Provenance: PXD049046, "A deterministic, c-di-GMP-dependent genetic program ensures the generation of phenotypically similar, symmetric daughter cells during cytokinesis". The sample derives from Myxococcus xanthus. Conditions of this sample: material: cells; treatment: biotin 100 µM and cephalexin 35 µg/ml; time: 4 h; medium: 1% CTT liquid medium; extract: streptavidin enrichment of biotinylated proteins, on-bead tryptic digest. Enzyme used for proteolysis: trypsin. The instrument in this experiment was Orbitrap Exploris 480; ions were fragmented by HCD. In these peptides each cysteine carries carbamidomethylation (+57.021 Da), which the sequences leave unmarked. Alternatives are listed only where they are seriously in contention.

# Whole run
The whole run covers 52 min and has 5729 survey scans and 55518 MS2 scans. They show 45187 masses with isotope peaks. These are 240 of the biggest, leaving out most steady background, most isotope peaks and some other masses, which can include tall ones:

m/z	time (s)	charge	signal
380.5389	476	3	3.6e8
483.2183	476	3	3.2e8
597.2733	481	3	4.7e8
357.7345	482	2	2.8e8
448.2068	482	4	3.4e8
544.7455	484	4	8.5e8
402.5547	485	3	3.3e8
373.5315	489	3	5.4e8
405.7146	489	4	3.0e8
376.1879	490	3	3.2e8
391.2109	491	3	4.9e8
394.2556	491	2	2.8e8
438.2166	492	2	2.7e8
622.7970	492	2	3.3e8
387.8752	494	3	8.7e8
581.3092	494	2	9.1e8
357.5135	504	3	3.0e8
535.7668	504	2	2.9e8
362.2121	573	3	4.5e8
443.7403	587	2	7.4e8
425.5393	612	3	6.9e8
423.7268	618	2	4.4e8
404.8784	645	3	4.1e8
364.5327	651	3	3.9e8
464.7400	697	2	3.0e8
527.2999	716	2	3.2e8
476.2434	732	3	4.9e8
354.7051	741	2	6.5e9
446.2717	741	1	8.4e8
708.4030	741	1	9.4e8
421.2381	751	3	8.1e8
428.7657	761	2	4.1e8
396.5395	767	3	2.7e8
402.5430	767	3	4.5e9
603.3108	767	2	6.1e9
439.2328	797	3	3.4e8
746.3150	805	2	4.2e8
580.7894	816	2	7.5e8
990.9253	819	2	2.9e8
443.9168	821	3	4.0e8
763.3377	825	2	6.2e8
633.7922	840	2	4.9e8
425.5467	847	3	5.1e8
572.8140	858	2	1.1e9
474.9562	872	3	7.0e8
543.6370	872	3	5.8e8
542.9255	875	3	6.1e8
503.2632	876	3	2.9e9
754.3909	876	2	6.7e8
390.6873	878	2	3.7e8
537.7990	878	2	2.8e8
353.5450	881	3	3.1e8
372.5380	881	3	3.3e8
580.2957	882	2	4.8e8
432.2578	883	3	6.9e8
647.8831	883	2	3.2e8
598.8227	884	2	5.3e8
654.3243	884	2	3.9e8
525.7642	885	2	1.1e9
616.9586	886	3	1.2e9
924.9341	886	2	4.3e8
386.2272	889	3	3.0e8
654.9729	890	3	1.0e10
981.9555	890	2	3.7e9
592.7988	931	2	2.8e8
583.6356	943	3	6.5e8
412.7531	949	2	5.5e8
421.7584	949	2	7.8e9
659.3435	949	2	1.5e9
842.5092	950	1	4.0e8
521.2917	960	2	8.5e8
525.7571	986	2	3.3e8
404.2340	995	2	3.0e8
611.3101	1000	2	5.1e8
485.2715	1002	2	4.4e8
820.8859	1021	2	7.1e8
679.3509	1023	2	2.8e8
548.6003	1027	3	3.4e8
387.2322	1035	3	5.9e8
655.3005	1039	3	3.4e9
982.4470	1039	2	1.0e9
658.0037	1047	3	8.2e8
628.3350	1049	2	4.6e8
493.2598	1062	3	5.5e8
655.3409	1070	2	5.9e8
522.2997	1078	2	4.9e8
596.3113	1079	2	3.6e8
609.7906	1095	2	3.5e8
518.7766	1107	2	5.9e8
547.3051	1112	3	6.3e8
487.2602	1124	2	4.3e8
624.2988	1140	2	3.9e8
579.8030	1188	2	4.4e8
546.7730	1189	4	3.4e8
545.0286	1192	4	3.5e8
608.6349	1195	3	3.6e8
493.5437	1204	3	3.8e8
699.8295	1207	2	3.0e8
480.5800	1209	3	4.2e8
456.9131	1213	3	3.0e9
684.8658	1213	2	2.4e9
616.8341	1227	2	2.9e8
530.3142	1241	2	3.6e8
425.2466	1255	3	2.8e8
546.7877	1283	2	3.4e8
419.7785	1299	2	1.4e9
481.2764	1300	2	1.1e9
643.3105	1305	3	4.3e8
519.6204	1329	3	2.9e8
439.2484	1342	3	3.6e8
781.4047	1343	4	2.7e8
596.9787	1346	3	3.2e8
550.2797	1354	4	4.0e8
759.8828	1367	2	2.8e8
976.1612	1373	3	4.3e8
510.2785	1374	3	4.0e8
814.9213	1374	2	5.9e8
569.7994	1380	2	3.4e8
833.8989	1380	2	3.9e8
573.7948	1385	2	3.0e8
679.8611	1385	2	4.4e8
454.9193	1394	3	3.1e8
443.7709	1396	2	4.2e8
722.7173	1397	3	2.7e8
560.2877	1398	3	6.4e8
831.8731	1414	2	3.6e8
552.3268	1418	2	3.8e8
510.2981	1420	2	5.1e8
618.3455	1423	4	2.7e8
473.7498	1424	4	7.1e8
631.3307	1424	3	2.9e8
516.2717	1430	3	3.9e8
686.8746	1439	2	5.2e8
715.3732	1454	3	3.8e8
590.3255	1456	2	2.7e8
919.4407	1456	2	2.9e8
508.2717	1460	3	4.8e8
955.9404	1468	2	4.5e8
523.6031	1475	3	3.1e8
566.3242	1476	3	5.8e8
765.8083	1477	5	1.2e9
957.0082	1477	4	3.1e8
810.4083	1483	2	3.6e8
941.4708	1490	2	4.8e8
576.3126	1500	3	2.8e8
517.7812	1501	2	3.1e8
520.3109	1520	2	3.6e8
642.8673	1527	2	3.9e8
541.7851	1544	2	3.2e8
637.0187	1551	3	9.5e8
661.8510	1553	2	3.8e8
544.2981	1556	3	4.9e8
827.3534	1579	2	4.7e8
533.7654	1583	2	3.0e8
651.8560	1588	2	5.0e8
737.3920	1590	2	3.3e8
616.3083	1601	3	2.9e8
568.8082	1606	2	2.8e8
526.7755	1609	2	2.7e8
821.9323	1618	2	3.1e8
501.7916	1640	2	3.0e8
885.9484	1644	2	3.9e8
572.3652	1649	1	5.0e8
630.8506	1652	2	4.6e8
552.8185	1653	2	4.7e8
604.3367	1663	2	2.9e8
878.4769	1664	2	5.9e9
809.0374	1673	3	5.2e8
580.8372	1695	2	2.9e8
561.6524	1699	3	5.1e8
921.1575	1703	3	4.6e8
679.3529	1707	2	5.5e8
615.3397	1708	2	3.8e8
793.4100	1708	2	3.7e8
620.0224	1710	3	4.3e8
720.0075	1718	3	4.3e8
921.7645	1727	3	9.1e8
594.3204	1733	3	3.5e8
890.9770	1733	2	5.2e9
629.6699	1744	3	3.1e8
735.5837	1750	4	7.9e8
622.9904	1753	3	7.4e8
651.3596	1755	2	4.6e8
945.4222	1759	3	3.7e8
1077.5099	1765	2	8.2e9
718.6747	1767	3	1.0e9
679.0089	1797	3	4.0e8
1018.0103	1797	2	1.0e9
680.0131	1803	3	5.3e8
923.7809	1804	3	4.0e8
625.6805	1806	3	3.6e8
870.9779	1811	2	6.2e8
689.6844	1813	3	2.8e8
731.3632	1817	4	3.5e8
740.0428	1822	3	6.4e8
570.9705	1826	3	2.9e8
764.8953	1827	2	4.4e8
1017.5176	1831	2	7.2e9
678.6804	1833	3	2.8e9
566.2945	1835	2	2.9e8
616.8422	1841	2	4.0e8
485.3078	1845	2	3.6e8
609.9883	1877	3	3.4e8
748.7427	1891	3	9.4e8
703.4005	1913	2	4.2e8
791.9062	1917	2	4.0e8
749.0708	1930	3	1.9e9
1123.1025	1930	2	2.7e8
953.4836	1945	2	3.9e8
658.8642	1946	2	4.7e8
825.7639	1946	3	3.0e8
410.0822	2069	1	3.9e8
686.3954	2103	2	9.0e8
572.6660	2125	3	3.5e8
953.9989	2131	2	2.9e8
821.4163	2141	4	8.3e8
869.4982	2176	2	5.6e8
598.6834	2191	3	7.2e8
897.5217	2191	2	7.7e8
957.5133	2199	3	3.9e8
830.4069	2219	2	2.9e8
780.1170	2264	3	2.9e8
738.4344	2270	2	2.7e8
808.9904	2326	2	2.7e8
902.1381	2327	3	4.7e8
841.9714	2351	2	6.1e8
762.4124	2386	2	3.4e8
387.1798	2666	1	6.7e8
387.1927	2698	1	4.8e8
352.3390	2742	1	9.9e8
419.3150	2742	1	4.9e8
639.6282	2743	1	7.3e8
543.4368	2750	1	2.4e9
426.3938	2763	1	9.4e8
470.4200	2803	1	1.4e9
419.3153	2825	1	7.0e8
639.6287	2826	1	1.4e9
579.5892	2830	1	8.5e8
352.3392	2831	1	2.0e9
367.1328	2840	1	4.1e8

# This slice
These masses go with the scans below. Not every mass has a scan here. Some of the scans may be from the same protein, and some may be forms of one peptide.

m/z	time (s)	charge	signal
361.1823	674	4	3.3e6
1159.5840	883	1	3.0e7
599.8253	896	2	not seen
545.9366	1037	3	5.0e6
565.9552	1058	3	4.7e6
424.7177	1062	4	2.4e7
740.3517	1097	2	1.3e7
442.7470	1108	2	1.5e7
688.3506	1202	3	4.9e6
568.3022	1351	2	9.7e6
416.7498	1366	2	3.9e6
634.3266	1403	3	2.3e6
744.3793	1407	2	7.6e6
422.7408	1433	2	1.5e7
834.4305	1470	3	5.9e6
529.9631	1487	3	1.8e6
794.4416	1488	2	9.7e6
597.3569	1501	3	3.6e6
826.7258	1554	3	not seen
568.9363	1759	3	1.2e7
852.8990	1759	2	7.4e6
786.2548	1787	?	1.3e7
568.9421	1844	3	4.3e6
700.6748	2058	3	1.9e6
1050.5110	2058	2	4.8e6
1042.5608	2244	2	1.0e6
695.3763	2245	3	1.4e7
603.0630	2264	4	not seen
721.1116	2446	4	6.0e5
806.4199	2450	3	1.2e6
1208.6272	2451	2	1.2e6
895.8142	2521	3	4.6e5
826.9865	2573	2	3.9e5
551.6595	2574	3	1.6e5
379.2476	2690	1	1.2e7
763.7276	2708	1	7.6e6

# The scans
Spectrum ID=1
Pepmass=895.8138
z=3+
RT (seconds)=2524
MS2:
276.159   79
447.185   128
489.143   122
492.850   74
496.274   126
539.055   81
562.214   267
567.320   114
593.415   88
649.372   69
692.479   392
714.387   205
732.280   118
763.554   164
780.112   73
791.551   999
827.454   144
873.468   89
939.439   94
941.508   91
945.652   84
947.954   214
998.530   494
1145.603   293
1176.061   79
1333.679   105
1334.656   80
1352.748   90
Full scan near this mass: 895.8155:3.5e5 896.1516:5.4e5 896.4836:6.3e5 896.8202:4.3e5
Identified fragments: 496.274 -> y4, 567.320 -> y5 +A, 714.387 -> y6 +F, 827.454 -> y7 +I, 941.508 -> y8 +N, 998.530 -> y9 +G, 1145.603 -> y10 +F, 1333.679 -> y12 +ST, 947.954 -> y17++, 593.415 -> b5, 692.479 -> b6 +V, 791.551 -> b7 +V, 1352.748 -> b12, 939.439 -> y17-NH3++, 763.554 -> a7, 447.185 -> int(PGYE), 562.214 -> int(PGYED)
Candidate sequences:
1) LRLPIVVPGYEDSTFGNIFASYVK: 0.90
Source protein: Deoxyhypusine synthase family protein (MXAN_1678, Q1DBP3)

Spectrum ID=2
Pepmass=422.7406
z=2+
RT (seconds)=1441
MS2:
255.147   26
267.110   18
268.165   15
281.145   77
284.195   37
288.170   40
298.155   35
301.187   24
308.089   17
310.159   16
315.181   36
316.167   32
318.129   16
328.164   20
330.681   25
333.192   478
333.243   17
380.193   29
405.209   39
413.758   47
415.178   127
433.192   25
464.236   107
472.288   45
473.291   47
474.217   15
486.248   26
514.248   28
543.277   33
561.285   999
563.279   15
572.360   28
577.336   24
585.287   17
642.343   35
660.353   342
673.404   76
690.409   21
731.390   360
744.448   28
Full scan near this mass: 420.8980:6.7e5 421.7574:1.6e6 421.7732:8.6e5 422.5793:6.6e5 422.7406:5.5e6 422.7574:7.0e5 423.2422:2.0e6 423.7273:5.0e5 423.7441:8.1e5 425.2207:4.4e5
Identified fragments: 333.192 -> y2 +WK, 464.236 -> y3 +M, 561.285 -> y4 +P, 281.145 -> y4++, 660.353 -> y5 +V, 330.681 -> y5++, 731.390 -> y6 +A, 284.195 -> b3 +IAV, 315.181 -> y2-H2O, 316.167 -> y2-NH3, 543.277 -> y4-H2O, 268.165 -> int(AVP), 318.129 -> int(MW), 415.178 -> int(PMW), 514.248 -> int(VPMW)
Candidate sequences:
1) IAVPMWK: 0.99
Source protein: Deoxyhypusine synthase family protein (MXAN_1678, Q1DBP3)

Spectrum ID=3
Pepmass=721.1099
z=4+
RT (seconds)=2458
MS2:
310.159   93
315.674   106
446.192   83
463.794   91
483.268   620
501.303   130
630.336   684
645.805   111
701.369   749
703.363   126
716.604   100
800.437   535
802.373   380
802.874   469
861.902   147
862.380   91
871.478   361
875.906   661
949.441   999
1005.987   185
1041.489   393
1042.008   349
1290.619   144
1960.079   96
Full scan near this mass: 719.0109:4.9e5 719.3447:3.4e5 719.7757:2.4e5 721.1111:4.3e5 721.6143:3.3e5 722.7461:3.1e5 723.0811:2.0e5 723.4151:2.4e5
Identified fragments: 483.268 -> y5, 630.336 -> y6 +F, 315.674 -> y6++, 701.369 -> y7 +A, 800.437 -> y8 +V, 871.478 -> y9 +A, 1290.619 -> b12, 645.805 -> b12++, 802.373 -> b15++ +PTD, 875.906 -> b16++ +F, 949.441 -> b17++ +F, 1005.987 -> b18++ +L, 1041.489 -> b19++ +A, 716.604 -> p-H2O++++, 802.874 -> b15++ isotope
Candidate sequences:
1) LGCFAVHDHPGVPTDFFLAVAFPGGPR: 0.90
Source protein: Diacylglyceryl transferase (BHS09_00955, A0AAE6FUI8)

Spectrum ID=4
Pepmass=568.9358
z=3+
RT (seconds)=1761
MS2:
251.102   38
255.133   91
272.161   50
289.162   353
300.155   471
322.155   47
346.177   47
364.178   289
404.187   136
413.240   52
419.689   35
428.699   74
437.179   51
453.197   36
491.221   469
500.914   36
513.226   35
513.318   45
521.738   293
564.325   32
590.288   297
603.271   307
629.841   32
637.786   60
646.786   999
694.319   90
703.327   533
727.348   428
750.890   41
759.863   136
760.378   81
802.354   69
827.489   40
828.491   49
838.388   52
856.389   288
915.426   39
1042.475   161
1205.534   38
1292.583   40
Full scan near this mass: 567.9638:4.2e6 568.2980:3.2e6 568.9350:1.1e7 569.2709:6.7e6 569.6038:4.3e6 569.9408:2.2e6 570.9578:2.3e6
Identified fragments: 289.162 -> y3 +GGR, 404.187 -> y4 +N[Deamidated], 491.221 -> y5 +S, 590.288 -> y6 +V, 727.348 -> y7 +H, 364.178 -> y7++, 856.389 -> y8 +E, 428.699 -> y8++, 1042.475 -> y9 +W, 521.738 -> y9++, 1205.534 -> y10 +Y, 603.271 -> y10++, 646.786 -> y11++ +S, 703.327 -> y12++ +L, 759.863 -> y13++ +L, 300.155 -> b3 +DAL, 413.240 -> b4 +L, 838.388 -> y8-H2O, 513.226 -> y9-NH3++, 637.786 -> y11-H2O++, 694.319 -> y12-H2O++, 272.161 -> a3, 251.102 -> int(SY), 437.179 -> int(SYW)
Candidate sequences:
1) DALLSYWEHVSN[Deamidated]GGR: 0.99
Source protein: Deoxyhypusine synthase family protein (MXAN_1678, Q1DBP3)

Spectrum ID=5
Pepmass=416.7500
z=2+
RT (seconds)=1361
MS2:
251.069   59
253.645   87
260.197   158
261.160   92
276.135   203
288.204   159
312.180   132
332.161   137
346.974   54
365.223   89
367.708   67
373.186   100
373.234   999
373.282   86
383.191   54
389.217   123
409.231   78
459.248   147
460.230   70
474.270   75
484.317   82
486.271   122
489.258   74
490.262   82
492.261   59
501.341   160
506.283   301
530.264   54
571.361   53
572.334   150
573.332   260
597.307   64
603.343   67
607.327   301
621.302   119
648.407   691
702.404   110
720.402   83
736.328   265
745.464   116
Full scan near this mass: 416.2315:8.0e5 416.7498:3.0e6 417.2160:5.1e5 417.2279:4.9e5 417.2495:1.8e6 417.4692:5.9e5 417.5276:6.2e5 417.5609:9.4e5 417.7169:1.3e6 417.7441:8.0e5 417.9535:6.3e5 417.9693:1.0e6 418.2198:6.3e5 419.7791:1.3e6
Identified fragments: 260.197 -> y2 +LK, 373.282 -> y3 +I, 501.341 -> y4 +Q, 648.407 -> y5 +F, 745.464 -> y6 +P, 373.234 -> y6++, 332.161 -> b3 +SPF, 484.317 -> y4-NH3, 373.186 -> int(PFQ), 389.217 -> int(FQI), 486.271 -> int(PFQI)
Candidate sequences:
1) SPFQILK: 0.95
Source protein: Diacylglyceryl transferase (BHS09_00955, A0AAE6FUI8)

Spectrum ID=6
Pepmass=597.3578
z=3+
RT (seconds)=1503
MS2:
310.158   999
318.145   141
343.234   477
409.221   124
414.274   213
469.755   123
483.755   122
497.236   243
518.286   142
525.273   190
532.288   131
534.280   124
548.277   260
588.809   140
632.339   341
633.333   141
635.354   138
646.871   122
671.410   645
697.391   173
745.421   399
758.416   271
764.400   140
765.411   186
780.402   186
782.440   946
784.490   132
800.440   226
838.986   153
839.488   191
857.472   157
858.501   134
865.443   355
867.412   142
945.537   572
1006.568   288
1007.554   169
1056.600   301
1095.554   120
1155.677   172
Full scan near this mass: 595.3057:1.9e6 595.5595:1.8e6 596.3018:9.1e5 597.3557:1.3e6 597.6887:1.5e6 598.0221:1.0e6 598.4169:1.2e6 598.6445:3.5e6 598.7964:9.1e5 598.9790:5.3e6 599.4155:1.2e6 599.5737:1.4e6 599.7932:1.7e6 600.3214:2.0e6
Identified fragments: 343.234 -> y3 +PVK, 414.274 -> y4 +A, 671.410 -> y7 +GTV, 784.490 -> y8 +L, 1056.600 -> y11 +SNA, 1155.677 -> y12 +V, 646.871 -> y13++ +H, 697.391 -> y14++ +T, 782.440 -> y16++ +AV, 838.986 -> y17++ +L, 1006.568 -> b10, 409.221 -> int(AVTH), 839.488 -> y17++ isotope
Candidate sequences:
1) ILAVTHVSNALGTVAPVK: 0.99
Source protein: Cysteine desulfurase (BHS09_05945, A0AAE6FX60)
Looks chimeric with: FTSLLNTELR (2+), giving 632.339 -> y5, 745.421 -> y6, 858.501 -> y7, 945.537 -> y8

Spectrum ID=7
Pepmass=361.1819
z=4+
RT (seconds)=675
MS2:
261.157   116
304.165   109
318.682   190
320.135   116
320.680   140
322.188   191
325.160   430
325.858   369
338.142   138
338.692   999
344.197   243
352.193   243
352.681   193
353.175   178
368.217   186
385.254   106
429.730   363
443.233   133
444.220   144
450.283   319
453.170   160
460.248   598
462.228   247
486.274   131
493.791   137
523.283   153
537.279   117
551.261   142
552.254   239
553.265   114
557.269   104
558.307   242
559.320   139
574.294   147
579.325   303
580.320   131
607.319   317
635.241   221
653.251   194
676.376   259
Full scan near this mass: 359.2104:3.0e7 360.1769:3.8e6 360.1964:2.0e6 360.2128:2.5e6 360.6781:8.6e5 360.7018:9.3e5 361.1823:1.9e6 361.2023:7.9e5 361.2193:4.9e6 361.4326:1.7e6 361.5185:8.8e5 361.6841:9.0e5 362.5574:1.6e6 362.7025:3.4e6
Identified fragments: 450.283 -> y3 +FRK, 579.325 -> y4 +E, 676.376 -> y5 +P, 338.692 -> y5++, 453.170 -> int(HAED)
Candidate sequences:
1) LEAHAEDPEFRK: 0.90
Source protein: Alpha-1,4 glucan phosphorylase (BHS09_29165, A0AAE6G499)

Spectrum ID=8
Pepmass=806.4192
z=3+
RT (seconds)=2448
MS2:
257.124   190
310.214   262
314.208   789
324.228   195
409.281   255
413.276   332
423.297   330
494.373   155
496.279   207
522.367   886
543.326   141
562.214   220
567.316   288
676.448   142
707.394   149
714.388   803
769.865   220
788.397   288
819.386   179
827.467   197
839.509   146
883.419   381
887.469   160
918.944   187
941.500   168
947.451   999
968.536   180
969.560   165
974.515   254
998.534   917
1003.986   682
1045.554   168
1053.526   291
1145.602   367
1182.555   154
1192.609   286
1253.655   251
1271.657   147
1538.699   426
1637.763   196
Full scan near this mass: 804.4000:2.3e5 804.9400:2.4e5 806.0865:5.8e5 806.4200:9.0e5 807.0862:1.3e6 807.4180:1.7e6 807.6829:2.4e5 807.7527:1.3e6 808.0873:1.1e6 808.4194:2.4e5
Identified fragments: 496.279 -> y4, 567.316 -> y5 +A, 714.388 -> y6 +F, 827.467 -> y7 +I, 941.500 -> y8 +N, 998.534 -> y9 +G, 1145.602 -> y10 +F, 324.228 -> b3 +LPI, 423.297 -> b4 +V, 522.367 -> b5 +V, 676.448 -> b7 +PG, 839.509 -> b8 +Y, 968.536 -> b9 +E, 1271.657 -> b12 +DST, 1253.655 -> b12-H2O, 494.373 -> a5, 310.214 -> int(PIV), 409.281 -> int(PIVV), 562.214 -> int(PGYED)
Candidate sequences:
1) LPIVVPGYEDSTFGNIFASYVK as its M+1 isotope: 0.99
Source protein: Deoxyhypusine synthase family protein (MXAN_1678, Q1DBP3)

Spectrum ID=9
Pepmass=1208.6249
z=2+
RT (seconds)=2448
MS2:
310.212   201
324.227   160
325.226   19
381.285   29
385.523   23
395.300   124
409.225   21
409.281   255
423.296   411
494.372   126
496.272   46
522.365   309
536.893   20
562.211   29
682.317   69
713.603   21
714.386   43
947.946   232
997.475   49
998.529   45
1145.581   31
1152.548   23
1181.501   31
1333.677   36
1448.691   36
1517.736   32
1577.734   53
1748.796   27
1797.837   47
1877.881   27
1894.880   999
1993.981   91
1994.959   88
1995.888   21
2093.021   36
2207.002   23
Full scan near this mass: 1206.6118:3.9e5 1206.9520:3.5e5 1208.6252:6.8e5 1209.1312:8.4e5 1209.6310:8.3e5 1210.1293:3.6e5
Compared with scan 1, the neutral mass is about 269.18 Da lighter. Shared peaks include that scan's y4, y6, y9, y10, y12 and y17++. Moved by the same mass: scan 1's b5 to 324.227 (b3 here), b6 to 423.296 (b4 here), b7 to 522.365 (b5 here).
Identified fragments: 496.272 -> y4, 714.386 -> y6 +FA, 998.529 -> y9 +GNI, 1145.581 -> y10 +F, 1333.677 -> y12 +ST, 1448.691 -> y13 +D, 1577.734 -> y14 +E, 1797.837 -> y16 +GY, 1894.880 -> y17 +P, 947.946 -> y17++, 1993.981 -> y18 +V, 997.475 -> y18++, 2093.021 -> y19 +V, 324.227 -> b3 +LPI, 423.296 -> b4 +V, 522.365 -> b5 +V, 1877.881 -> y17-NH3, 395.300 -> a4, 494.372 -> a5, 310.212 -> int(PIV), 409.281 -> int(PIVV), 562.211 -> int(PGYED)
Candidate sequences:
1) LPIVVPGYEDSTFGNIFASYVK: 0.99
Source protein: Deoxyhypusine synthase family protein (MXAN_1678, Q1DBP3)

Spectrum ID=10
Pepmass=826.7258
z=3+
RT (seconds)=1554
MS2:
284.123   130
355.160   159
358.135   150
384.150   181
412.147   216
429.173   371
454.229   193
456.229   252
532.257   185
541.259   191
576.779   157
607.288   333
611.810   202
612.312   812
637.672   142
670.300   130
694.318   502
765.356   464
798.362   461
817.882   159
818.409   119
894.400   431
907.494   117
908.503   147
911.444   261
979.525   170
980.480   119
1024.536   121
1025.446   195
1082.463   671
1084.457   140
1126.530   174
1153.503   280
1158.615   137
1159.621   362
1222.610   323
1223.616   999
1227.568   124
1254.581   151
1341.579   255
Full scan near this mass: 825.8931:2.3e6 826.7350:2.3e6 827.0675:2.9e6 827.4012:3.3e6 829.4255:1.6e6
Identified fragments: 607.288 -> y6, 694.318 -> y7 +S, 765.356 -> y8 +A, 894.400 -> y9 +E, 1025.446 -> y10 +M, 1082.463 -> y11 +G, 1153.503 -> y12 +A, 1341.579 -> y14 +ST, 1126.530 -> y23++, 1024.536 -> b10, 532.257 -> y5-H2O, 355.160 -> int(PAAD), 454.229 -> int(PAADV), 541.259 -> int(PAADVS)
Candidate sequences:
1) IIPAADVSEQISTAGMEASGTGNMK: 0.90
Source protein: Alpha-1,4 glucan phosphorylase (BHS09_29165, A0AAE6G499)

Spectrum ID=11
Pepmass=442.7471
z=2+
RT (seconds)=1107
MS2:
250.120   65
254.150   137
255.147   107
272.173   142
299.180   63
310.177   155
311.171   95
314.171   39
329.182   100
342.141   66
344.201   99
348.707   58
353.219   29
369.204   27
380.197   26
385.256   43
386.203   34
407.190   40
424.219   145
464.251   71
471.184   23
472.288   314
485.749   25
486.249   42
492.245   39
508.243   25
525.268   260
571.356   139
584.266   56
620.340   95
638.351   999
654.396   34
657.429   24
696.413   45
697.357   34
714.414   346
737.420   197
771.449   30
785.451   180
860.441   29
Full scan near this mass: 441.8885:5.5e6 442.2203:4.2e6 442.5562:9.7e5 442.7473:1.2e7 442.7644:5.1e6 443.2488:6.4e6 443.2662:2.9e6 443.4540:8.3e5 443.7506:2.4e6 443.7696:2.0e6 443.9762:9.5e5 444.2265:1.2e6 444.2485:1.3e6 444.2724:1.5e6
Identified fragments: 310.177 -> y2 +YK, 424.219 -> y3 +N, 525.268 -> y4 +T, 638.351 -> y5 +L, 737.420 -> y6 +V, 407.190 -> y3-NH3, 508.243 -> y4-NH3, 620.340 -> y5-H2O, 311.171 -> int(LTN-H2O), 329.182 -> int(LTN), 492.245 -> int(LTNY)
Candidate sequences:
1) FVLTNYK: 0.99
Source protein: Deoxyhypusine synthase family protein (MXAN_1678, Q1DBP3)

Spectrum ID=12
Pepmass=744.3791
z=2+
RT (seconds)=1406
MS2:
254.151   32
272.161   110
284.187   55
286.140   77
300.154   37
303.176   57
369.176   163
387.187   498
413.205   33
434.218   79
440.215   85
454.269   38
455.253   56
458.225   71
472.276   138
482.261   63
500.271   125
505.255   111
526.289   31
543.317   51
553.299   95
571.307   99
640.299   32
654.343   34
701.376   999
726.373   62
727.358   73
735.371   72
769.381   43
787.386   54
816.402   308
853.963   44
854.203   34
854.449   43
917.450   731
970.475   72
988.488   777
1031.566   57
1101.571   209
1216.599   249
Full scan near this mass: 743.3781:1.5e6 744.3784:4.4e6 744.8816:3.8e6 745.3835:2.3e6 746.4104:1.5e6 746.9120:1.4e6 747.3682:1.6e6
Identified fragments: 303.176 -> y2 +QR, 434.218 -> y3 +M, 505.255 -> y4 +A, 701.376 -> y6 +PV, 816.402 -> y7 +D, 917.450 -> y8 +T, 988.488 -> y9 +A, 1101.571 -> y10 +L, 1216.599 -> y11 +D, 272.161 -> b3 +TGL, 387.187 -> b4 +D, 500.271 -> b5 +L, 571.307 -> b6 +A, 787.386 -> b8 +TD, 970.475 -> y9-H2O, 254.151 -> b3-H2O, 369.176 -> b4-H2O, 482.261 -> b5-H2O, 553.299 -> b6-H2O, 654.343 -> b7-H2O, 472.276 -> a5, 543.317 -> a6, 735.371 -> p-H2O++, 286.140 -> int(GLD), 300.154 -> int(DLA), 413.205 -> int(TDPV)
Candidate sequences:
1) TGLDLATDPVAMQR: 0.50
2) TGIDLATDPVAMQR: 0.50
Source protein: Hsp70 family protein (HNV28_31390, A0A4Y6CB48)

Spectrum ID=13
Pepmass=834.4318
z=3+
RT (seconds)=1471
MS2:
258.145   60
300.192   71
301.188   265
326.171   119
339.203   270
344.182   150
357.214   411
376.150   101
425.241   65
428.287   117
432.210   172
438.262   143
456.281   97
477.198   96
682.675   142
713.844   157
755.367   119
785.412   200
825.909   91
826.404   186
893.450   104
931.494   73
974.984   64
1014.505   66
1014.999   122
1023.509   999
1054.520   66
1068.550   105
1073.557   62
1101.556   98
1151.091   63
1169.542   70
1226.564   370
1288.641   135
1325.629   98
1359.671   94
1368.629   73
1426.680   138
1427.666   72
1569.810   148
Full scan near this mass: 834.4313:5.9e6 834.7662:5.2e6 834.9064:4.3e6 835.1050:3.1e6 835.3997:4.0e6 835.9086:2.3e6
Identified fragments: 931.494 -> y8, 1068.550 -> y9 +H, 1288.641 -> y11 +GY, 1359.671 -> y12 +A, 1569.810 -> y14 +PI, 785.412 -> y14++, 893.450 -> y16++ +DT, 974.984 -> y17++ +Y, 1023.509 -> y18++ +P, 1101.556 -> y20++ +GV, 1151.091 -> y21++ +V, 300.192 -> b3 +TVV, 357.214 -> b4 +G, 456.281 -> b5 +V, 1014.505 -> y18-H2O++, 1014.999 -> y18-NH3++, 339.203 -> b4-H2O, 428.287 -> a5, 376.150 -> int(PYD), 477.198 -> int(PYDT)
Candidate sequences:
1) TVVGVPYDTPIAGYHNNTVNTLR: 0.99
Source protein: Alpha-1,4 glucan phosphorylase (BHS09_29165, A0AAE6G499)
Looks chimeric with: IETVGDDIAWMHPGK (2+), giving 301.188 -> y3, 344.182 -> b3, 755.367 -> y6, 826.404 -> y7, 1054.520 -> y9, 1169.542 -> y10, 1226.564 -> y11, 1325.629 -> y12, 1368.629 -> b12, 1426.680 -> y13

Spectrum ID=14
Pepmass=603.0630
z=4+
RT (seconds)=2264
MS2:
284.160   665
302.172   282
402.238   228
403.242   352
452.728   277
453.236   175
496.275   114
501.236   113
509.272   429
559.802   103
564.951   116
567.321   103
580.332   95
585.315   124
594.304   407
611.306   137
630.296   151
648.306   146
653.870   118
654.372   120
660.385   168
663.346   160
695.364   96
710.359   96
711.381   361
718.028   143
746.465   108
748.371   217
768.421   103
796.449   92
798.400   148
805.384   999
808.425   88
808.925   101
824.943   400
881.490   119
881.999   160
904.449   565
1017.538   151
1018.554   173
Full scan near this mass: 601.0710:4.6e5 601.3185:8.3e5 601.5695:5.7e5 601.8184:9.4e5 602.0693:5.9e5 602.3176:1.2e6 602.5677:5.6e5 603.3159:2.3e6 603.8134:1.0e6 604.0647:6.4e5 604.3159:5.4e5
Identified fragments: 746.465 -> y6, 580.332 -> y10++, 653.870 -> y11++ +F, 711.381 -> y12++ +D, 796.449 -> y14++ +GI, 824.943 -> y15++ +G, 881.490 -> y16++ +L, 585.315 -> y22++++, 501.236 -> b6, 648.306 -> b7 +F, 630.296 -> b7-H2O, 654.372 -> y11++ isotope, 881.999 -> y16++ isotope
Candidate sequences:
1) ATGGDVFLGGIDFDNAIIHHVLK: 0.90
Source protein: Hsp70 family protein (HNV28_31390, A0A4Y6CB48)

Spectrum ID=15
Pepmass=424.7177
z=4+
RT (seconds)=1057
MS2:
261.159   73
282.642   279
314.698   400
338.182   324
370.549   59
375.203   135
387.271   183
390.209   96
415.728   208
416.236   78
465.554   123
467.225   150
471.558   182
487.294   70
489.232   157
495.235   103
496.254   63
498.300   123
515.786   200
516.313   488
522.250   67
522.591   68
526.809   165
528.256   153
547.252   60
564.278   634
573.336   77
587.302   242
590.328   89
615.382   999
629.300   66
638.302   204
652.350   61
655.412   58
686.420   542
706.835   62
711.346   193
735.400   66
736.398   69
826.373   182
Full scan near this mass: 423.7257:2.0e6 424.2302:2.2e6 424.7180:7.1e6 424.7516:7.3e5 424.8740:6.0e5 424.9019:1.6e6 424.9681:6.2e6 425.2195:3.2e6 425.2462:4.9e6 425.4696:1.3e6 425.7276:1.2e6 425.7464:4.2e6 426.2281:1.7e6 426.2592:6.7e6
Identified fragments: 338.182 -> y2 +YR, 467.225 -> y3 +E, 564.278 -> y4 +P, 282.642 -> y4++, 711.346 -> y5 +F, 826.373 -> y6 +D, 638.302 -> y10++, 706.835 -> y11++ +H, 471.558 -> y11+++, 495.235 -> y12+++ +A, 528.256 -> y13+++ +V, 547.252 -> y4-NH3, 629.300 -> y10-H2O++
Candidate sequences:
1) LVAHTGYKDFPEYR: 0.99
Source protein: Deoxyhypusine synthase family protein (MXAN_1678, Q1DBP3)

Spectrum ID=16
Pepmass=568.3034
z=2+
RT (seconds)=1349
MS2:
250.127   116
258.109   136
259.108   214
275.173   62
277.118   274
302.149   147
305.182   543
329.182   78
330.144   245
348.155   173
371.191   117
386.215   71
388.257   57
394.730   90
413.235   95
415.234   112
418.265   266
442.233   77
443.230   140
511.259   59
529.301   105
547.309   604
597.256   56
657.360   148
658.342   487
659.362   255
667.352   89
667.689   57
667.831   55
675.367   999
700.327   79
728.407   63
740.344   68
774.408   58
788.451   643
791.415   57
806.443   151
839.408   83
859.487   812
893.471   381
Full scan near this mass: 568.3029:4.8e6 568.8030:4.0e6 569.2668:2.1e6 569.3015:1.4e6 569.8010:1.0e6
Identified fragments: 305.182 -> y3 +SAK, 418.265 -> y4 +I, 547.309 -> y5 +E, 675.367 -> y6 +Q, 788.451 -> y7 +L, 394.730 -> y7++, 859.487 -> y8 +A, 277.118 -> b2 +EF, 348.155 -> b3 +A, 529.301 -> y5-H2O, 657.360 -> y6-H2O, 658.342 -> y6-NH3, 329.182 -> y6-H2O++, 386.215 -> y7-NH3++, 259.108 -> b2-H2O, 330.144 -> b3-H2O, 443.230 -> b4-H2O, 700.327 -> b6-H2O, 258.109 -> int(QE), 371.191 -> int(LQE)
Candidate sequences:
1) EFALQEISAK: 0.99
Source protein: Hsp70 family protein (HNV28_31390, A0A4Y6CB48)

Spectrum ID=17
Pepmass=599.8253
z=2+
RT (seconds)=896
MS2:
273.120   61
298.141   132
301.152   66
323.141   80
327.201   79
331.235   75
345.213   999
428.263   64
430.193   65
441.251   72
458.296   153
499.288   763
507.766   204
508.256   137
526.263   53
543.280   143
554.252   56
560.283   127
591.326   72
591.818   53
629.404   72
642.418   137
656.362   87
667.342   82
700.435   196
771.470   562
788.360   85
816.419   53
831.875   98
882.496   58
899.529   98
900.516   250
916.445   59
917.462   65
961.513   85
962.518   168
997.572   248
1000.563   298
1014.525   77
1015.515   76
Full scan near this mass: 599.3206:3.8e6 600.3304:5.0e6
Identified fragments: 331.235 -> y3 +IAK, 629.404 -> y6 +NAL, 700.435 -> y7 +A, 771.470 -> y8 +A, 900.516 -> y9 +E, 997.572 -> y10 +P, 499.288 -> y10++, 882.496 -> y9-H2O, 298.141 -> int(PEA)
Candidate sequences:
1) SNPEAANALIAK: 0.99
Source protein: Deoxyhypusine synthase family protein (MXAN_1678, Q1DBP3)
Looks chimeric with: AQTQEALIPTK (2+), giving 301.152 -> b3, 345.213 -> y3, 458.296 -> y4, 642.418 -> y6, 1000.563 -> y9

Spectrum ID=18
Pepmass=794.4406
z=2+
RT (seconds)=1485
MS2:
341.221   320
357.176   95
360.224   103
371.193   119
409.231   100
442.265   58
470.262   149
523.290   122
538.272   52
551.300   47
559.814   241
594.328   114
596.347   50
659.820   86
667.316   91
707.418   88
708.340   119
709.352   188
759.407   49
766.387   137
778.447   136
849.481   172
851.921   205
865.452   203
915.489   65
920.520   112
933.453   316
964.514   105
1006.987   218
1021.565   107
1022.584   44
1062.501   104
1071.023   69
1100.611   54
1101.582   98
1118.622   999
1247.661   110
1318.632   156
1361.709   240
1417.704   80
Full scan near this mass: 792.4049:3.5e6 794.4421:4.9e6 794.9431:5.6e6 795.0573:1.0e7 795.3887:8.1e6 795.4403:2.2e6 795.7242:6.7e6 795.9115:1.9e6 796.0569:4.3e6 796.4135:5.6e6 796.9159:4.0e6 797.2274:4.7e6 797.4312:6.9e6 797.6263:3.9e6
Identified fragments: 360.224 -> y4, 523.290 -> y5 +Y, 594.328 -> y6 +A, 707.418 -> y7 +L, 778.447 -> y8 +A, 849.481 -> y9 +A, 920.520 -> y10 +A, 1021.565 -> y11 +T, 1118.622 -> y12 +P, 559.814 -> y12++, 1247.661 -> y13 +E, 1361.709 -> y14 +N, 341.221 -> b3 +IIN, 470.262 -> b4 +E, 1100.611 -> y12-H2O, 1101.582 -> y12-NH3, 551.300 -> y12-NH3++, 442.265 -> a4, 357.176 -> int(INE)
Candidate sequences:
1) IINEPTAAALAYGVGK: 0.99
Source protein: Hsp70 family protein (HNV28_31390, A0A4Y6CB48)
Looks chimeric with: LEQFYDGIVGCHVVVEEPHR (3+), giving 371.193 -> b3, 409.231 -> y3, 538.272 -> y4, 667.316 -> y5, 766.387 -> y6, 865.452 -> y7, 1318.632 -> y11, 1417.704 -> y12

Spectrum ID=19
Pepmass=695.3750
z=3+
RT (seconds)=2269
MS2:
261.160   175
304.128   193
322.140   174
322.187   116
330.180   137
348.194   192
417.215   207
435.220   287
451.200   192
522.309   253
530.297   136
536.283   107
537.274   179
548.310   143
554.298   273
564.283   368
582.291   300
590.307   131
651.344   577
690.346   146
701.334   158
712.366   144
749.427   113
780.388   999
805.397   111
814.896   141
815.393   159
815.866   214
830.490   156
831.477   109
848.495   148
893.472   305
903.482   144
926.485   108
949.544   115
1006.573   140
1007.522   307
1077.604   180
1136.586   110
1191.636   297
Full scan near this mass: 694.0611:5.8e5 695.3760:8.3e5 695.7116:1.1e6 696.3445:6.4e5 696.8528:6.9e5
Identified fragments: 322.187 -> y2 +FR, 522.309 -> y4 +SL, 651.344 -> y5 +E, 780.388 -> y6 +E, 893.472 -> y7 +I, 1007.522 -> y8 +N, 749.427 -> b8, 848.495 -> b9 +V, 949.544 -> b10 +T, 1006.573 -> b11 +G, 1077.604 -> b12 +A, 1191.636 -> b13 +N, 830.490 -> b9-H2O, 530.297 -> b12-H2O++, 261.160 -> int(LF), 330.180 -> int(SLF-H2O), 348.194 -> int(SLF)
Candidate sequences:
1) AGLIHGLSVTGANIEESLFR: 0.99
Source protein: Deoxyhypusine synthase family protein (MXAN_1678, Q1DBP3)

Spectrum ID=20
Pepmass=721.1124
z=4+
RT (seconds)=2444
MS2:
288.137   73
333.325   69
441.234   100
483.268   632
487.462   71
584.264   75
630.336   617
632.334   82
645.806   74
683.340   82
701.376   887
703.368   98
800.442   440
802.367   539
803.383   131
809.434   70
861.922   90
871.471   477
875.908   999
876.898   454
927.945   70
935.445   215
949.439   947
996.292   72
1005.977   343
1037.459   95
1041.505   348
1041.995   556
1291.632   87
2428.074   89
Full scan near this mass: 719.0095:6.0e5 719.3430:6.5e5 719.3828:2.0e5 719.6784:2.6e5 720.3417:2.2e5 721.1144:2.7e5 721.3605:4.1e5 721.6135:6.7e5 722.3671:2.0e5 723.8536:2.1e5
The same precursor as scan 3 and at about the same time. Recurring here: that scan's b17++, b18++, b19++, y5, y6, y7, y8 and y9.
Identified fragments: 483.268 -> y5, 630.336 -> y6 +F, 701.376 -> y7 +A, 800.442 -> y8 +V, 871.471 -> y9 +A, 1037.459 -> b9, 645.806 -> b12++ +PGV, 802.367 -> b15++ +PTD, 875.908 -> b16++ +F, 584.264 -> b16+++, 949.439 -> b17++ +F, 1005.977 -> b18++ +L, 1041.505 -> b19++ +A
Candidate sequences:
1) LGCFAVHDHPGVPTDFFLAVAFPGGPR: 0.90
Source protein: Diacylglyceryl transferase (BHS09_00955, A0AAE6FUI8)

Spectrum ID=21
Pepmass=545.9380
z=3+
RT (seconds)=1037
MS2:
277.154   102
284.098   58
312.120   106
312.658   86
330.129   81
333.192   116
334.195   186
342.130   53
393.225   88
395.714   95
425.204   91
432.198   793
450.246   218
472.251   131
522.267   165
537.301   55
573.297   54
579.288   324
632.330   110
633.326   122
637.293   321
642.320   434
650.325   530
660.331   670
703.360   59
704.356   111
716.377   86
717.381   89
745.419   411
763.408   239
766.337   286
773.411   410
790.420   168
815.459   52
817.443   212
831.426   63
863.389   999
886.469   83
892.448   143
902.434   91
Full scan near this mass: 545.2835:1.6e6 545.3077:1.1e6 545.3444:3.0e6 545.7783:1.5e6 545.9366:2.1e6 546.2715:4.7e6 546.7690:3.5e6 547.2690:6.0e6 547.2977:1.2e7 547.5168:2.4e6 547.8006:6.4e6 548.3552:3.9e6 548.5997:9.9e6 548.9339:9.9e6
Identified fragments: 393.225 -> y3 +AFR, 522.267 -> y4 +E, 637.293 -> y5 +D, 766.337 -> y6 +E, 863.389 -> y7 +P, 432.198 -> y7++, 472.251 -> b4, 573.297 -> b5 +T, 660.331 -> b6 +S, 773.411 -> b7 +I, 642.320 -> b6-H2O, 745.419 -> a7, 342.130 -> int(PED)
Candidate sequences:
1) RVTDTSIPEDEAFR: 0.99
Source protein: Deoxyhypusine synthase family protein (MXAN_1678, Q1DBP3)
Looks chimeric with: EAELAEGFAR (2+), giving 330.129 -> b3, 450.246 -> y4, 579.288 -> y5, 650.325 -> y6, 763.408 -> y7, 892.448 -> y8

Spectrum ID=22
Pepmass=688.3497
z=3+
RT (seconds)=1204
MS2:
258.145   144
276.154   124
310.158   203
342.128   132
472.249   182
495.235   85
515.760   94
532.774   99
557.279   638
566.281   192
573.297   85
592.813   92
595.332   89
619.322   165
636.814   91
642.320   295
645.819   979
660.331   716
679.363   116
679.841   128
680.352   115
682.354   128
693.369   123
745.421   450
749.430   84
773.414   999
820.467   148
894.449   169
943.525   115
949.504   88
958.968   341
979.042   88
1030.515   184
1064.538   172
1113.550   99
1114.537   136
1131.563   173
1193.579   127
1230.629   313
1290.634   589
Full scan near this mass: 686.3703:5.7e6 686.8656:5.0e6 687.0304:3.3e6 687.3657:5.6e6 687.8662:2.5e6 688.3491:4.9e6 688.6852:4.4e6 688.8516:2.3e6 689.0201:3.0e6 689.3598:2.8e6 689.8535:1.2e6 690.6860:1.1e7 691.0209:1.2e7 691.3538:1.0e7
Against scan 21, this peptide measures about 427.24 Da heavier. Recurring here: scan 21's b4, b5, b6 and b7. Shifted by that mass: scan 21's y3 to 820.467 (y7 here), y4 to 949.504 (y8 here), y5 to 1064.538 (y9 here), y6 to 1193.579 (y10 here), y7 to 1290.634 (y11 here).
Identified fragments: 276.154 -> y2 +EK, 749.430 -> y6, 820.467 -> y7 +A, 949.504 -> y8 +E, 1064.538 -> y9 +D, 532.774 -> y9++, 1193.579 -> y10 +E, 1290.634 -> y11 +P, 645.819 -> y11++, 472.249 -> b4, 573.297 -> b5 +T, 660.331 -> b6 +S, 773.414 -> b7 +I, 1114.537 -> b10 +PED, 894.449 -> b16++, 958.968 -> b17++ +E, 258.145 -> y2-H2O, 636.814 -> y11-H2O++, 642.320 -> b6-H2O, 745.421 -> a7, 682.354 -> p-H2O+++, 342.128 -> int(PED)
Candidate sequences:
1) RVTDTSIPEDEAFRAVEK: 0.99
Source protein: Deoxyhypusine synthase family protein (MXAN_1678, Q1DBP3)

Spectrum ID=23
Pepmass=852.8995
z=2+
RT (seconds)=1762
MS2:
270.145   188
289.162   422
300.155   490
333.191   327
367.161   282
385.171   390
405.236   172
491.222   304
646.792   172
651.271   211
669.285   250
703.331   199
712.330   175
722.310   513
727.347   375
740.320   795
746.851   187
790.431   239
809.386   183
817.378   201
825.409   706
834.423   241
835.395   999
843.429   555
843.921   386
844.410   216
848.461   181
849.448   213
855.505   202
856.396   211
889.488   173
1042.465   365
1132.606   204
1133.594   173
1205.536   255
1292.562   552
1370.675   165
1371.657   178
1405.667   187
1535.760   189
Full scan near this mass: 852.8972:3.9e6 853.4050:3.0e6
The same neutral mass as scan 4, at another charge and at about the same time. Recurring here: scan 4's y3, y5, y7, y8, y9, y10, y11++ and y12++.
Identified fragments: 289.162 -> y3 +GGR, 491.222 -> y5 +SN[Deamidated], 727.347 -> y7 +HV, 856.396 -> y8 +E, 1042.465 -> y9 +W, 1205.536 -> y10 +Y, 1292.562 -> y11 +S, 646.792 -> y11++, 1405.667 -> y12 +L, 703.331 -> y12++, 300.155 -> b3 +DAL
Candidate sequences:
1) DALLSYWEHVSN[Deamidated]GGR: 0.99
Source protein: Deoxyhypusine synthase family protein (MXAN_1678, Q1DBP3)

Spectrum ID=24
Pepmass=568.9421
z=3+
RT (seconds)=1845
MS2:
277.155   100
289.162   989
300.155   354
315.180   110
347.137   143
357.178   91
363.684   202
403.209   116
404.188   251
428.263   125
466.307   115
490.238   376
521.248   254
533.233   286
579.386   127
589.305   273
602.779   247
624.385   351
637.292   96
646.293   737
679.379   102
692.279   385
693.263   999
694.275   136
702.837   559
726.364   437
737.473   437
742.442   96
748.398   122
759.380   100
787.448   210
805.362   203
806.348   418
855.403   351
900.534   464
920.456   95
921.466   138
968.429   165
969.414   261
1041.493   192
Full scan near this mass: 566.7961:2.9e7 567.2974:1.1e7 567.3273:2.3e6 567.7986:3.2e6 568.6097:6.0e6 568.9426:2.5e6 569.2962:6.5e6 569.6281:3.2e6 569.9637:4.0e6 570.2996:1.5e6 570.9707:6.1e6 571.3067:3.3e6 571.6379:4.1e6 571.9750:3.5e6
Identified fragments: 289.162 -> y3 +GGR, 403.209 -> y4 +N, 490.238 -> y5 +S, 589.305 -> y6 +V, 726.364 -> y7 +H, 363.684 -> y7++, 855.403 -> y8 +E, 1041.493 -> y9 +W, 521.248 -> y9++, 602.779 -> y10++ +Y, 646.293 -> y11++ +S, 702.837 -> y12++ +L, 759.380 -> y13++ +L, 300.155 -> b3 +DAL, 637.292 -> y11-H2O++
Candidate sequences:
1) DALLSYWEHVSNGGR as its M+1 isotope: 0.99
Source protein: Deoxyhypusine synthase family protein (MXAN_1678, Q1DBP3)

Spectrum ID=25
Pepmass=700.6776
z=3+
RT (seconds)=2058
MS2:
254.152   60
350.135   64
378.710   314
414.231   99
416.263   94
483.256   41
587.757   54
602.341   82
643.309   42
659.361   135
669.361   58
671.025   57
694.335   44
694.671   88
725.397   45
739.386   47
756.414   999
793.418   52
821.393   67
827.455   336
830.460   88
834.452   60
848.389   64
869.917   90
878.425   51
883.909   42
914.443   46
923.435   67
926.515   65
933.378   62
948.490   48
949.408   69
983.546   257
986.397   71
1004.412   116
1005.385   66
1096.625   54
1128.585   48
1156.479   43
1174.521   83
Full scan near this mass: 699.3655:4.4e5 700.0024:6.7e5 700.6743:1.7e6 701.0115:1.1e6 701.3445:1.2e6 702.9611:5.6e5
Identified fragments: 416.263 -> y4, 602.341 -> y5 +W, 659.361 -> y6 +G, 756.414 -> y7 +P, 378.710 -> y7++, 827.455 -> y8 +A, 414.231 -> y8++, 926.515 -> y9 +V, 983.546 -> y10 +G, 1096.625 -> y11 +L, 350.135 -> b3 +FSD, 933.378 -> b8, 1004.412 -> b9 +A, 1174.521 -> b11 +LG, 739.386 -> y7-NH3, 986.397 -> b9-H2O, 1156.479 -> b11-H2O, 694.671 -> p-H2O+++
Candidate sequences:
1) FSDYADSFALGVAPGWAVAR: 0.99
Source protein: Diacylglyceryl transferase (BHS09_00955, A0AAE6FUI8)

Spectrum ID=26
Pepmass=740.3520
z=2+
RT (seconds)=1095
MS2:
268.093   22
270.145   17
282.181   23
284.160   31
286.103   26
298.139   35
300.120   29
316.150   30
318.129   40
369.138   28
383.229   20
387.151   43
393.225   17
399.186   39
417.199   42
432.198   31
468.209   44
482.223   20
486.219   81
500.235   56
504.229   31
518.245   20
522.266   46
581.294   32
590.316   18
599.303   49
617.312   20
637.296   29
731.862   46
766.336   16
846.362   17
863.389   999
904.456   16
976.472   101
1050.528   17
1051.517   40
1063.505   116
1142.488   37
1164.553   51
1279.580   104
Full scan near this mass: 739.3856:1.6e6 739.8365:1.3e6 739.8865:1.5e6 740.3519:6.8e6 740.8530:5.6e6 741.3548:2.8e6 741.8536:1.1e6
Compared with scan 21, this peptide measures about 156.10 Da lighter. Shared peaks include that scan's y3, y4, y5, y6, y7 and y7++. Moved by the same mass: scan 21's b4 to 316.150 (b3 here), b5 to 417.199 (b4 here), b6 to 504.229 (b5 here), b7 to 617.312 (b6 here).
Identified fragments: 393.225 -> y3 +AFR, 522.266 -> y4 +E, 637.296 -> y5 +D, 766.336 -> y6 +E, 863.389 -> y7 +P, 432.198 -> y7++, 976.472 -> y8 +I, 1063.505 -> y9 +S, 1164.553 -> y10 +T, 1279.580 -> y11 +D, 316.150 -> b3 +VTD, 417.199 -> b4 +T, 504.229 -> b5 +S, 617.312 -> b6 +I, 846.362 -> y7-NH3, 298.139 -> b3-H2O, 399.186 -> b4-H2O, 486.219 -> b5-H2O, 599.303 -> b6-H2O, 300.120 -> int(TDT-H2O), 318.129 -> int(TDT)
Candidate sequences:
1) VTDTSIPEDEAFR: 0.99
Source protein: Deoxyhypusine synthase family protein (MXAN_1678, Q1DBP3)

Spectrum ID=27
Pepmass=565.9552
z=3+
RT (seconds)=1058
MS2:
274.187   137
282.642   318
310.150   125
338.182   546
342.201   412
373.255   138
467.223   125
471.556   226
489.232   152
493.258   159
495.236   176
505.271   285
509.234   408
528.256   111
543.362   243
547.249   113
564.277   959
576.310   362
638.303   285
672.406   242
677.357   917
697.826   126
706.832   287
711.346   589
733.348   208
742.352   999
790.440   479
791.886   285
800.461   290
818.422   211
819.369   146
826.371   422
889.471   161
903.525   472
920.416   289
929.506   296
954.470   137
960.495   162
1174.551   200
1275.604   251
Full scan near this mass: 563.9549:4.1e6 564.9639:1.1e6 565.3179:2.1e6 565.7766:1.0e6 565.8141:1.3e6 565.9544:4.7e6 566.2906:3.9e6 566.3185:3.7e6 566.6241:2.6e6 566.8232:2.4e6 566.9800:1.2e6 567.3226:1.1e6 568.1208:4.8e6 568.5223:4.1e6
The same neutral mass as scan 15, at another charge and at about the same time. Recurring here: scan 15's y4++, y5, y6, y10++, y11++, y11+++, y12+++ and y13+++.
Identified fragments: 338.182 -> y2 +YR, 467.223 -> y3 +E, 564.277 -> y4 +P, 282.642 -> y4++, 711.346 -> y5 +F, 826.371 -> y6 +D, 954.470 -> y7 +K, 1174.551 -> y9 +GY, 1275.604 -> y10 +T, 638.303 -> y10++, 706.832 -> y11++ +H, 471.556 -> y11+++, 742.352 -> y12++ +A, 495.236 -> y12+++, 791.886 -> y13++ +V, 528.256 -> y13+++, 493.258 -> b9++, 547.249 -> y4-NH3, 697.826 -> y11-H2O++, 733.348 -> y12-H2O++, 310.150 -> int(AHT)
Candidate sequences:
1) LVAHTGYKDFPEYR: 0.99
Source protein: Deoxyhypusine synthase family protein (MXAN_1678, Q1DBP3)
Looks chimeric with: VELLTAGTTAR (2+), giving 342.201 -> b3, 505.271 -> y5, 576.310 -> y6, 677.357 -> y7, 790.440 -> y8, 903.525 -> y9

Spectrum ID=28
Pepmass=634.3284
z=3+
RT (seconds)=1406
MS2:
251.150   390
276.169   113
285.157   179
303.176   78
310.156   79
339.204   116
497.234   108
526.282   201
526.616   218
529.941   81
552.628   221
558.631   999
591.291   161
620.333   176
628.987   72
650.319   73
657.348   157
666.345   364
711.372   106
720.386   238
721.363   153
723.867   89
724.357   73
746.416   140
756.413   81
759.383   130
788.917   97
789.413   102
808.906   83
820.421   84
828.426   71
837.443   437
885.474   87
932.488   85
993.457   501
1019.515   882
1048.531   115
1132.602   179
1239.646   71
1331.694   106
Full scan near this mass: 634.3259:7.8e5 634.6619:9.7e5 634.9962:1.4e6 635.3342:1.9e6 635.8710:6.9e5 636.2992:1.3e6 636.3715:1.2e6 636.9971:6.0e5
Identified fragments: 650.319 -> y5, 721.363 -> y6 +A, 820.421 -> y7 +V, 1048.531 -> y9 +DL, 1331.694 -> y12 +PSV, 666.345 -> y12++, 723.867 -> y13++ +D, 759.383 -> y14++ +A, 808.906 -> y15++ +V, 285.157 -> b3 +VNA, 657.348 -> y12-H2O++
Candidate sequences:
1) VNAVADPSVDLVAMEKDK: 0.90
Source protein: DUF808 domain-containing protein (BHS09_15340, A0AAE6KSH6)

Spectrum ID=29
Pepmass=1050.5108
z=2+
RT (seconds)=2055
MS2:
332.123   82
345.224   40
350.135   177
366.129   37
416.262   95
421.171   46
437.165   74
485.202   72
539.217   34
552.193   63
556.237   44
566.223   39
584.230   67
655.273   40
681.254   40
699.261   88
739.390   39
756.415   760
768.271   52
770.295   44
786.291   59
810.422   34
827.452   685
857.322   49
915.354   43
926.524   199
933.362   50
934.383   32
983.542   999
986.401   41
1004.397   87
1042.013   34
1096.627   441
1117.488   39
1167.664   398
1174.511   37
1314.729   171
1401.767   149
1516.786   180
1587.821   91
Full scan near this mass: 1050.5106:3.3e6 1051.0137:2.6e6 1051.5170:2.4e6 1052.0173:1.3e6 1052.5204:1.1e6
The same neutral mass as scan 25, at another charge and at about the same time. Recurring here: that scan's b9, b11, y4, y7, y8, y9, y10 and y11.
Identified fragments: 345.224 -> y3 +VAR, 416.262 -> y4 +A, 756.415 -> y7 +PGW, 827.452 -> y8 +A, 926.524 -> y9 +V, 983.542 -> y10 +G, 1096.627 -> y11 +L, 1167.664 -> y12 +A, 1314.729 -> y13 +F, 1401.767 -> y14 +S, 1516.786 -> y15 +D, 1587.821 -> y16 +A, 350.135 -> b3 +FSD, 584.230 -> b5 +YA, 699.261 -> b6 +D, 786.291 -> b7 +S, 933.362 -> b8 +F, 1004.397 -> b9 +A, 1117.488 -> b10 +L, 1174.511 -> b11 +G, 739.390 -> y7-NH3, 810.422 -> y8-NH3, 332.123 -> b3-H2O, 566.223 -> b5-H2O, 681.254 -> b6-H2O, 915.354 -> b8-H2O, 556.237 -> a5, 366.129 -> int(SDY), 421.171 -> int(ADSF), 437.165 -> int(SDYA)
Candidate sequences:
1) FSDYADSFALGVAPGWAVAR: 0.99
Source protein: Diacylglyceryl transferase (BHS09_00955, A0AAE6FUI8)

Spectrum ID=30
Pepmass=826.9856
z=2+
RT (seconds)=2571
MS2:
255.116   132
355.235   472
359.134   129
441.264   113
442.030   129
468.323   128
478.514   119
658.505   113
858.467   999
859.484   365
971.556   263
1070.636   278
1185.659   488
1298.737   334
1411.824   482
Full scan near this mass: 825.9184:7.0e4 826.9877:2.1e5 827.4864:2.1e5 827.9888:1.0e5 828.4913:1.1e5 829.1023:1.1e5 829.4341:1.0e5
Identified fragments: 858.467 -> y8, 971.556 -> y9 +I, 1070.636 -> y10 +V, 1185.659 -> y11 +D, 1298.737 -> y12 +L, 1411.824 -> y13 +L, 355.235 -> b3 +IQL, 468.323 -> b4 +L
Candidate sequences:
1) IQLLDVIPMAIGLEK: 0.90
Source protein: Hsp70 family protein (HNV28_31390, A0A4Y6CB48)

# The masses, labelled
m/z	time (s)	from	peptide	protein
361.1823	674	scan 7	LEAHAEDPEFRK	Alpha-1,4 glucan phosphorylase (A0AAE6G499)
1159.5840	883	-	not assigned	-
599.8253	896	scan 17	SNPEAANALIAK	Deoxyhypusine synthase family protein (Q1DBP3)
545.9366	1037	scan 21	RVTDTSIPEDEAFR	Deoxyhypusine synthase family protein (Q1DBP3)
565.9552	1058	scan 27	LVAHTGYKDFPEYR	Deoxyhypusine synthase family protein (Q1DBP3)
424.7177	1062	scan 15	LVAHTGYKDFPEYR	Deoxyhypusine synthase family protein (Q1DBP3)
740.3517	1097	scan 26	VTDTSIPEDEAFR	Deoxyhypusine synthase family protein (Q1DBP3)
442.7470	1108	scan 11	FVLTNYK	Deoxyhypusine synthase family protein (Q1DBP3)
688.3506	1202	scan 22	RVTDTSIPEDEAFRAVEK	Deoxyhypusine synthase family protein (Q1DBP3)
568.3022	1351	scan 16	EFALQEISAK	Hsp70 family protein (A0A4Y6CB48)
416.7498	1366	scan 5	SPFQILK	Diacylglyceryl transferase (A0AAE6FUI8)
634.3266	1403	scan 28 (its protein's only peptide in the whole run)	VNAVADPSVDLVAMEKDK	DUF808 domain-containing protein (A0AAE6KSH6) (rests on one peptide)
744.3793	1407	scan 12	TGLDLATDPVAMQR (I or L uncertain)	Hsp70 family protein (A0A4Y6CB48)
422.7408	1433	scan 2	IAVPMWK	Deoxyhypusine synthase family protein (Q1DBP3)
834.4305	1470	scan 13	TVVGVPYDTPIAGYHNNTVNTLR	Alpha-1,4 glucan phosphorylase (A0AAE6G499)
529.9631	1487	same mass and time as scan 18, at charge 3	IINEPTAAALAYGVGK	Hsp70 family protein (A0A4Y6CB48)
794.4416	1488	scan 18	IINEPTAAALAYGVGK	Hsp70 family protein (A0A4Y6CB48)
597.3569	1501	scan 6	ILAVTHVSNALGTVAPVK	Cysteine desulfurase (A0AAE6FX60)
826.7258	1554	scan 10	IIPAADVSEQISTAGMEASGTGNMK	Alpha-1,4 glucan phosphorylase (A0AAE6G499)
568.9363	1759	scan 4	DALLSYWEHVSN[Deamidated]GGR	Deoxyhypusine synthase family protein (Q1DBP3)
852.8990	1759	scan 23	DALLSYWEHVSN[Deamidated]GGR	Deoxyhypusine synthase family protein (Q1DBP3)
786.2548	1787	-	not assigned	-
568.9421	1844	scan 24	DALLSYWEHVSNGGR as its M+1 isotope	Deoxyhypusine synthase family protein (Q1DBP3)
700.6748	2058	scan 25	FSDYADSFALGVAPGWAVAR	Diacylglyceryl transferase (A0AAE6FUI8)
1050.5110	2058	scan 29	FSDYADSFALGVAPGWAVAR	Diacylglyceryl transferase (A0AAE6FUI8)
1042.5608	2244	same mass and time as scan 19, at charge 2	AGLIHGLSVTGANIEESLFR	Deoxyhypusine synthase family protein (Q1DBP3)
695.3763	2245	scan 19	AGLIHGLSVTGANIEESLFR	Deoxyhypusine synthase family protein (Q1DBP3)
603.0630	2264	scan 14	ATGGDVFLGGIDFDNAIIHHVLK	Hsp70 family protein (A0A4Y6CB48)
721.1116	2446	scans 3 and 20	LGCFAVHDHPGVPTDFFLAVAFPGGPR	Diacylglyceryl transferase (A0AAE6FUI8)
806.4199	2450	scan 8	LPIVVPGYEDSTFGNIFASYVK as its M+1 isotope	Deoxyhypusine synthase family protein (Q1DBP3)
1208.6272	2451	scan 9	LPIVVPGYEDSTFGNIFASYVK	Deoxyhypusine synthase family protein (Q1DBP3)
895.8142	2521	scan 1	LRLPIVVPGYEDSTFGNIFASYVK	Deoxyhypusine synthase family protein (Q1DBP3)
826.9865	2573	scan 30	IQLLDVIPMAIGLEK	Hsp70 family protein (A0A4Y6CB48)
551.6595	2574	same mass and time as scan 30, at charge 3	IQLLDVIPMAIGLEK	Hsp70 family protein (A0A4Y6CB48)
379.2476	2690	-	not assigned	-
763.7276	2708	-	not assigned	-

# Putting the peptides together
- Scans 1, 2, 4, 8, 9, 11, 15, 17, 19, 21, 22, 23, 24, 26 and 27: 11 peptides of Deoxyhypusine synthase family protein (MXAN_1678, Q1DBP3). These scans cover residues 11-17, 26-40, 64-97, 114-138, 180-203 and 326-337 of its 340 residues.
- Scans 3, 5, 20, 25 and 29: 3 peptides of Diacylglyceryl transferase (BHS09_00955, A0AAE6FUI8). These scans cover residues 91-97 and 126-172 of its 280 residues.
- Scans 7, 10 and 13: 3 peptides of Alpha-1,4 glucan phosphorylase (BHS09_29165, A0AAE6G499). These scans cover residues 229-251, 522-533 and 656-680 of its 834 residues.
- Scans 12, 14, 16, 18 and 30: 5 peptides of Hsp70 family protein (HNV28_31390, A0A4Y6CB48). These scans cover residues 112-121, 171-186, 218-240, 246-259 and 389-403 of its 506 residues.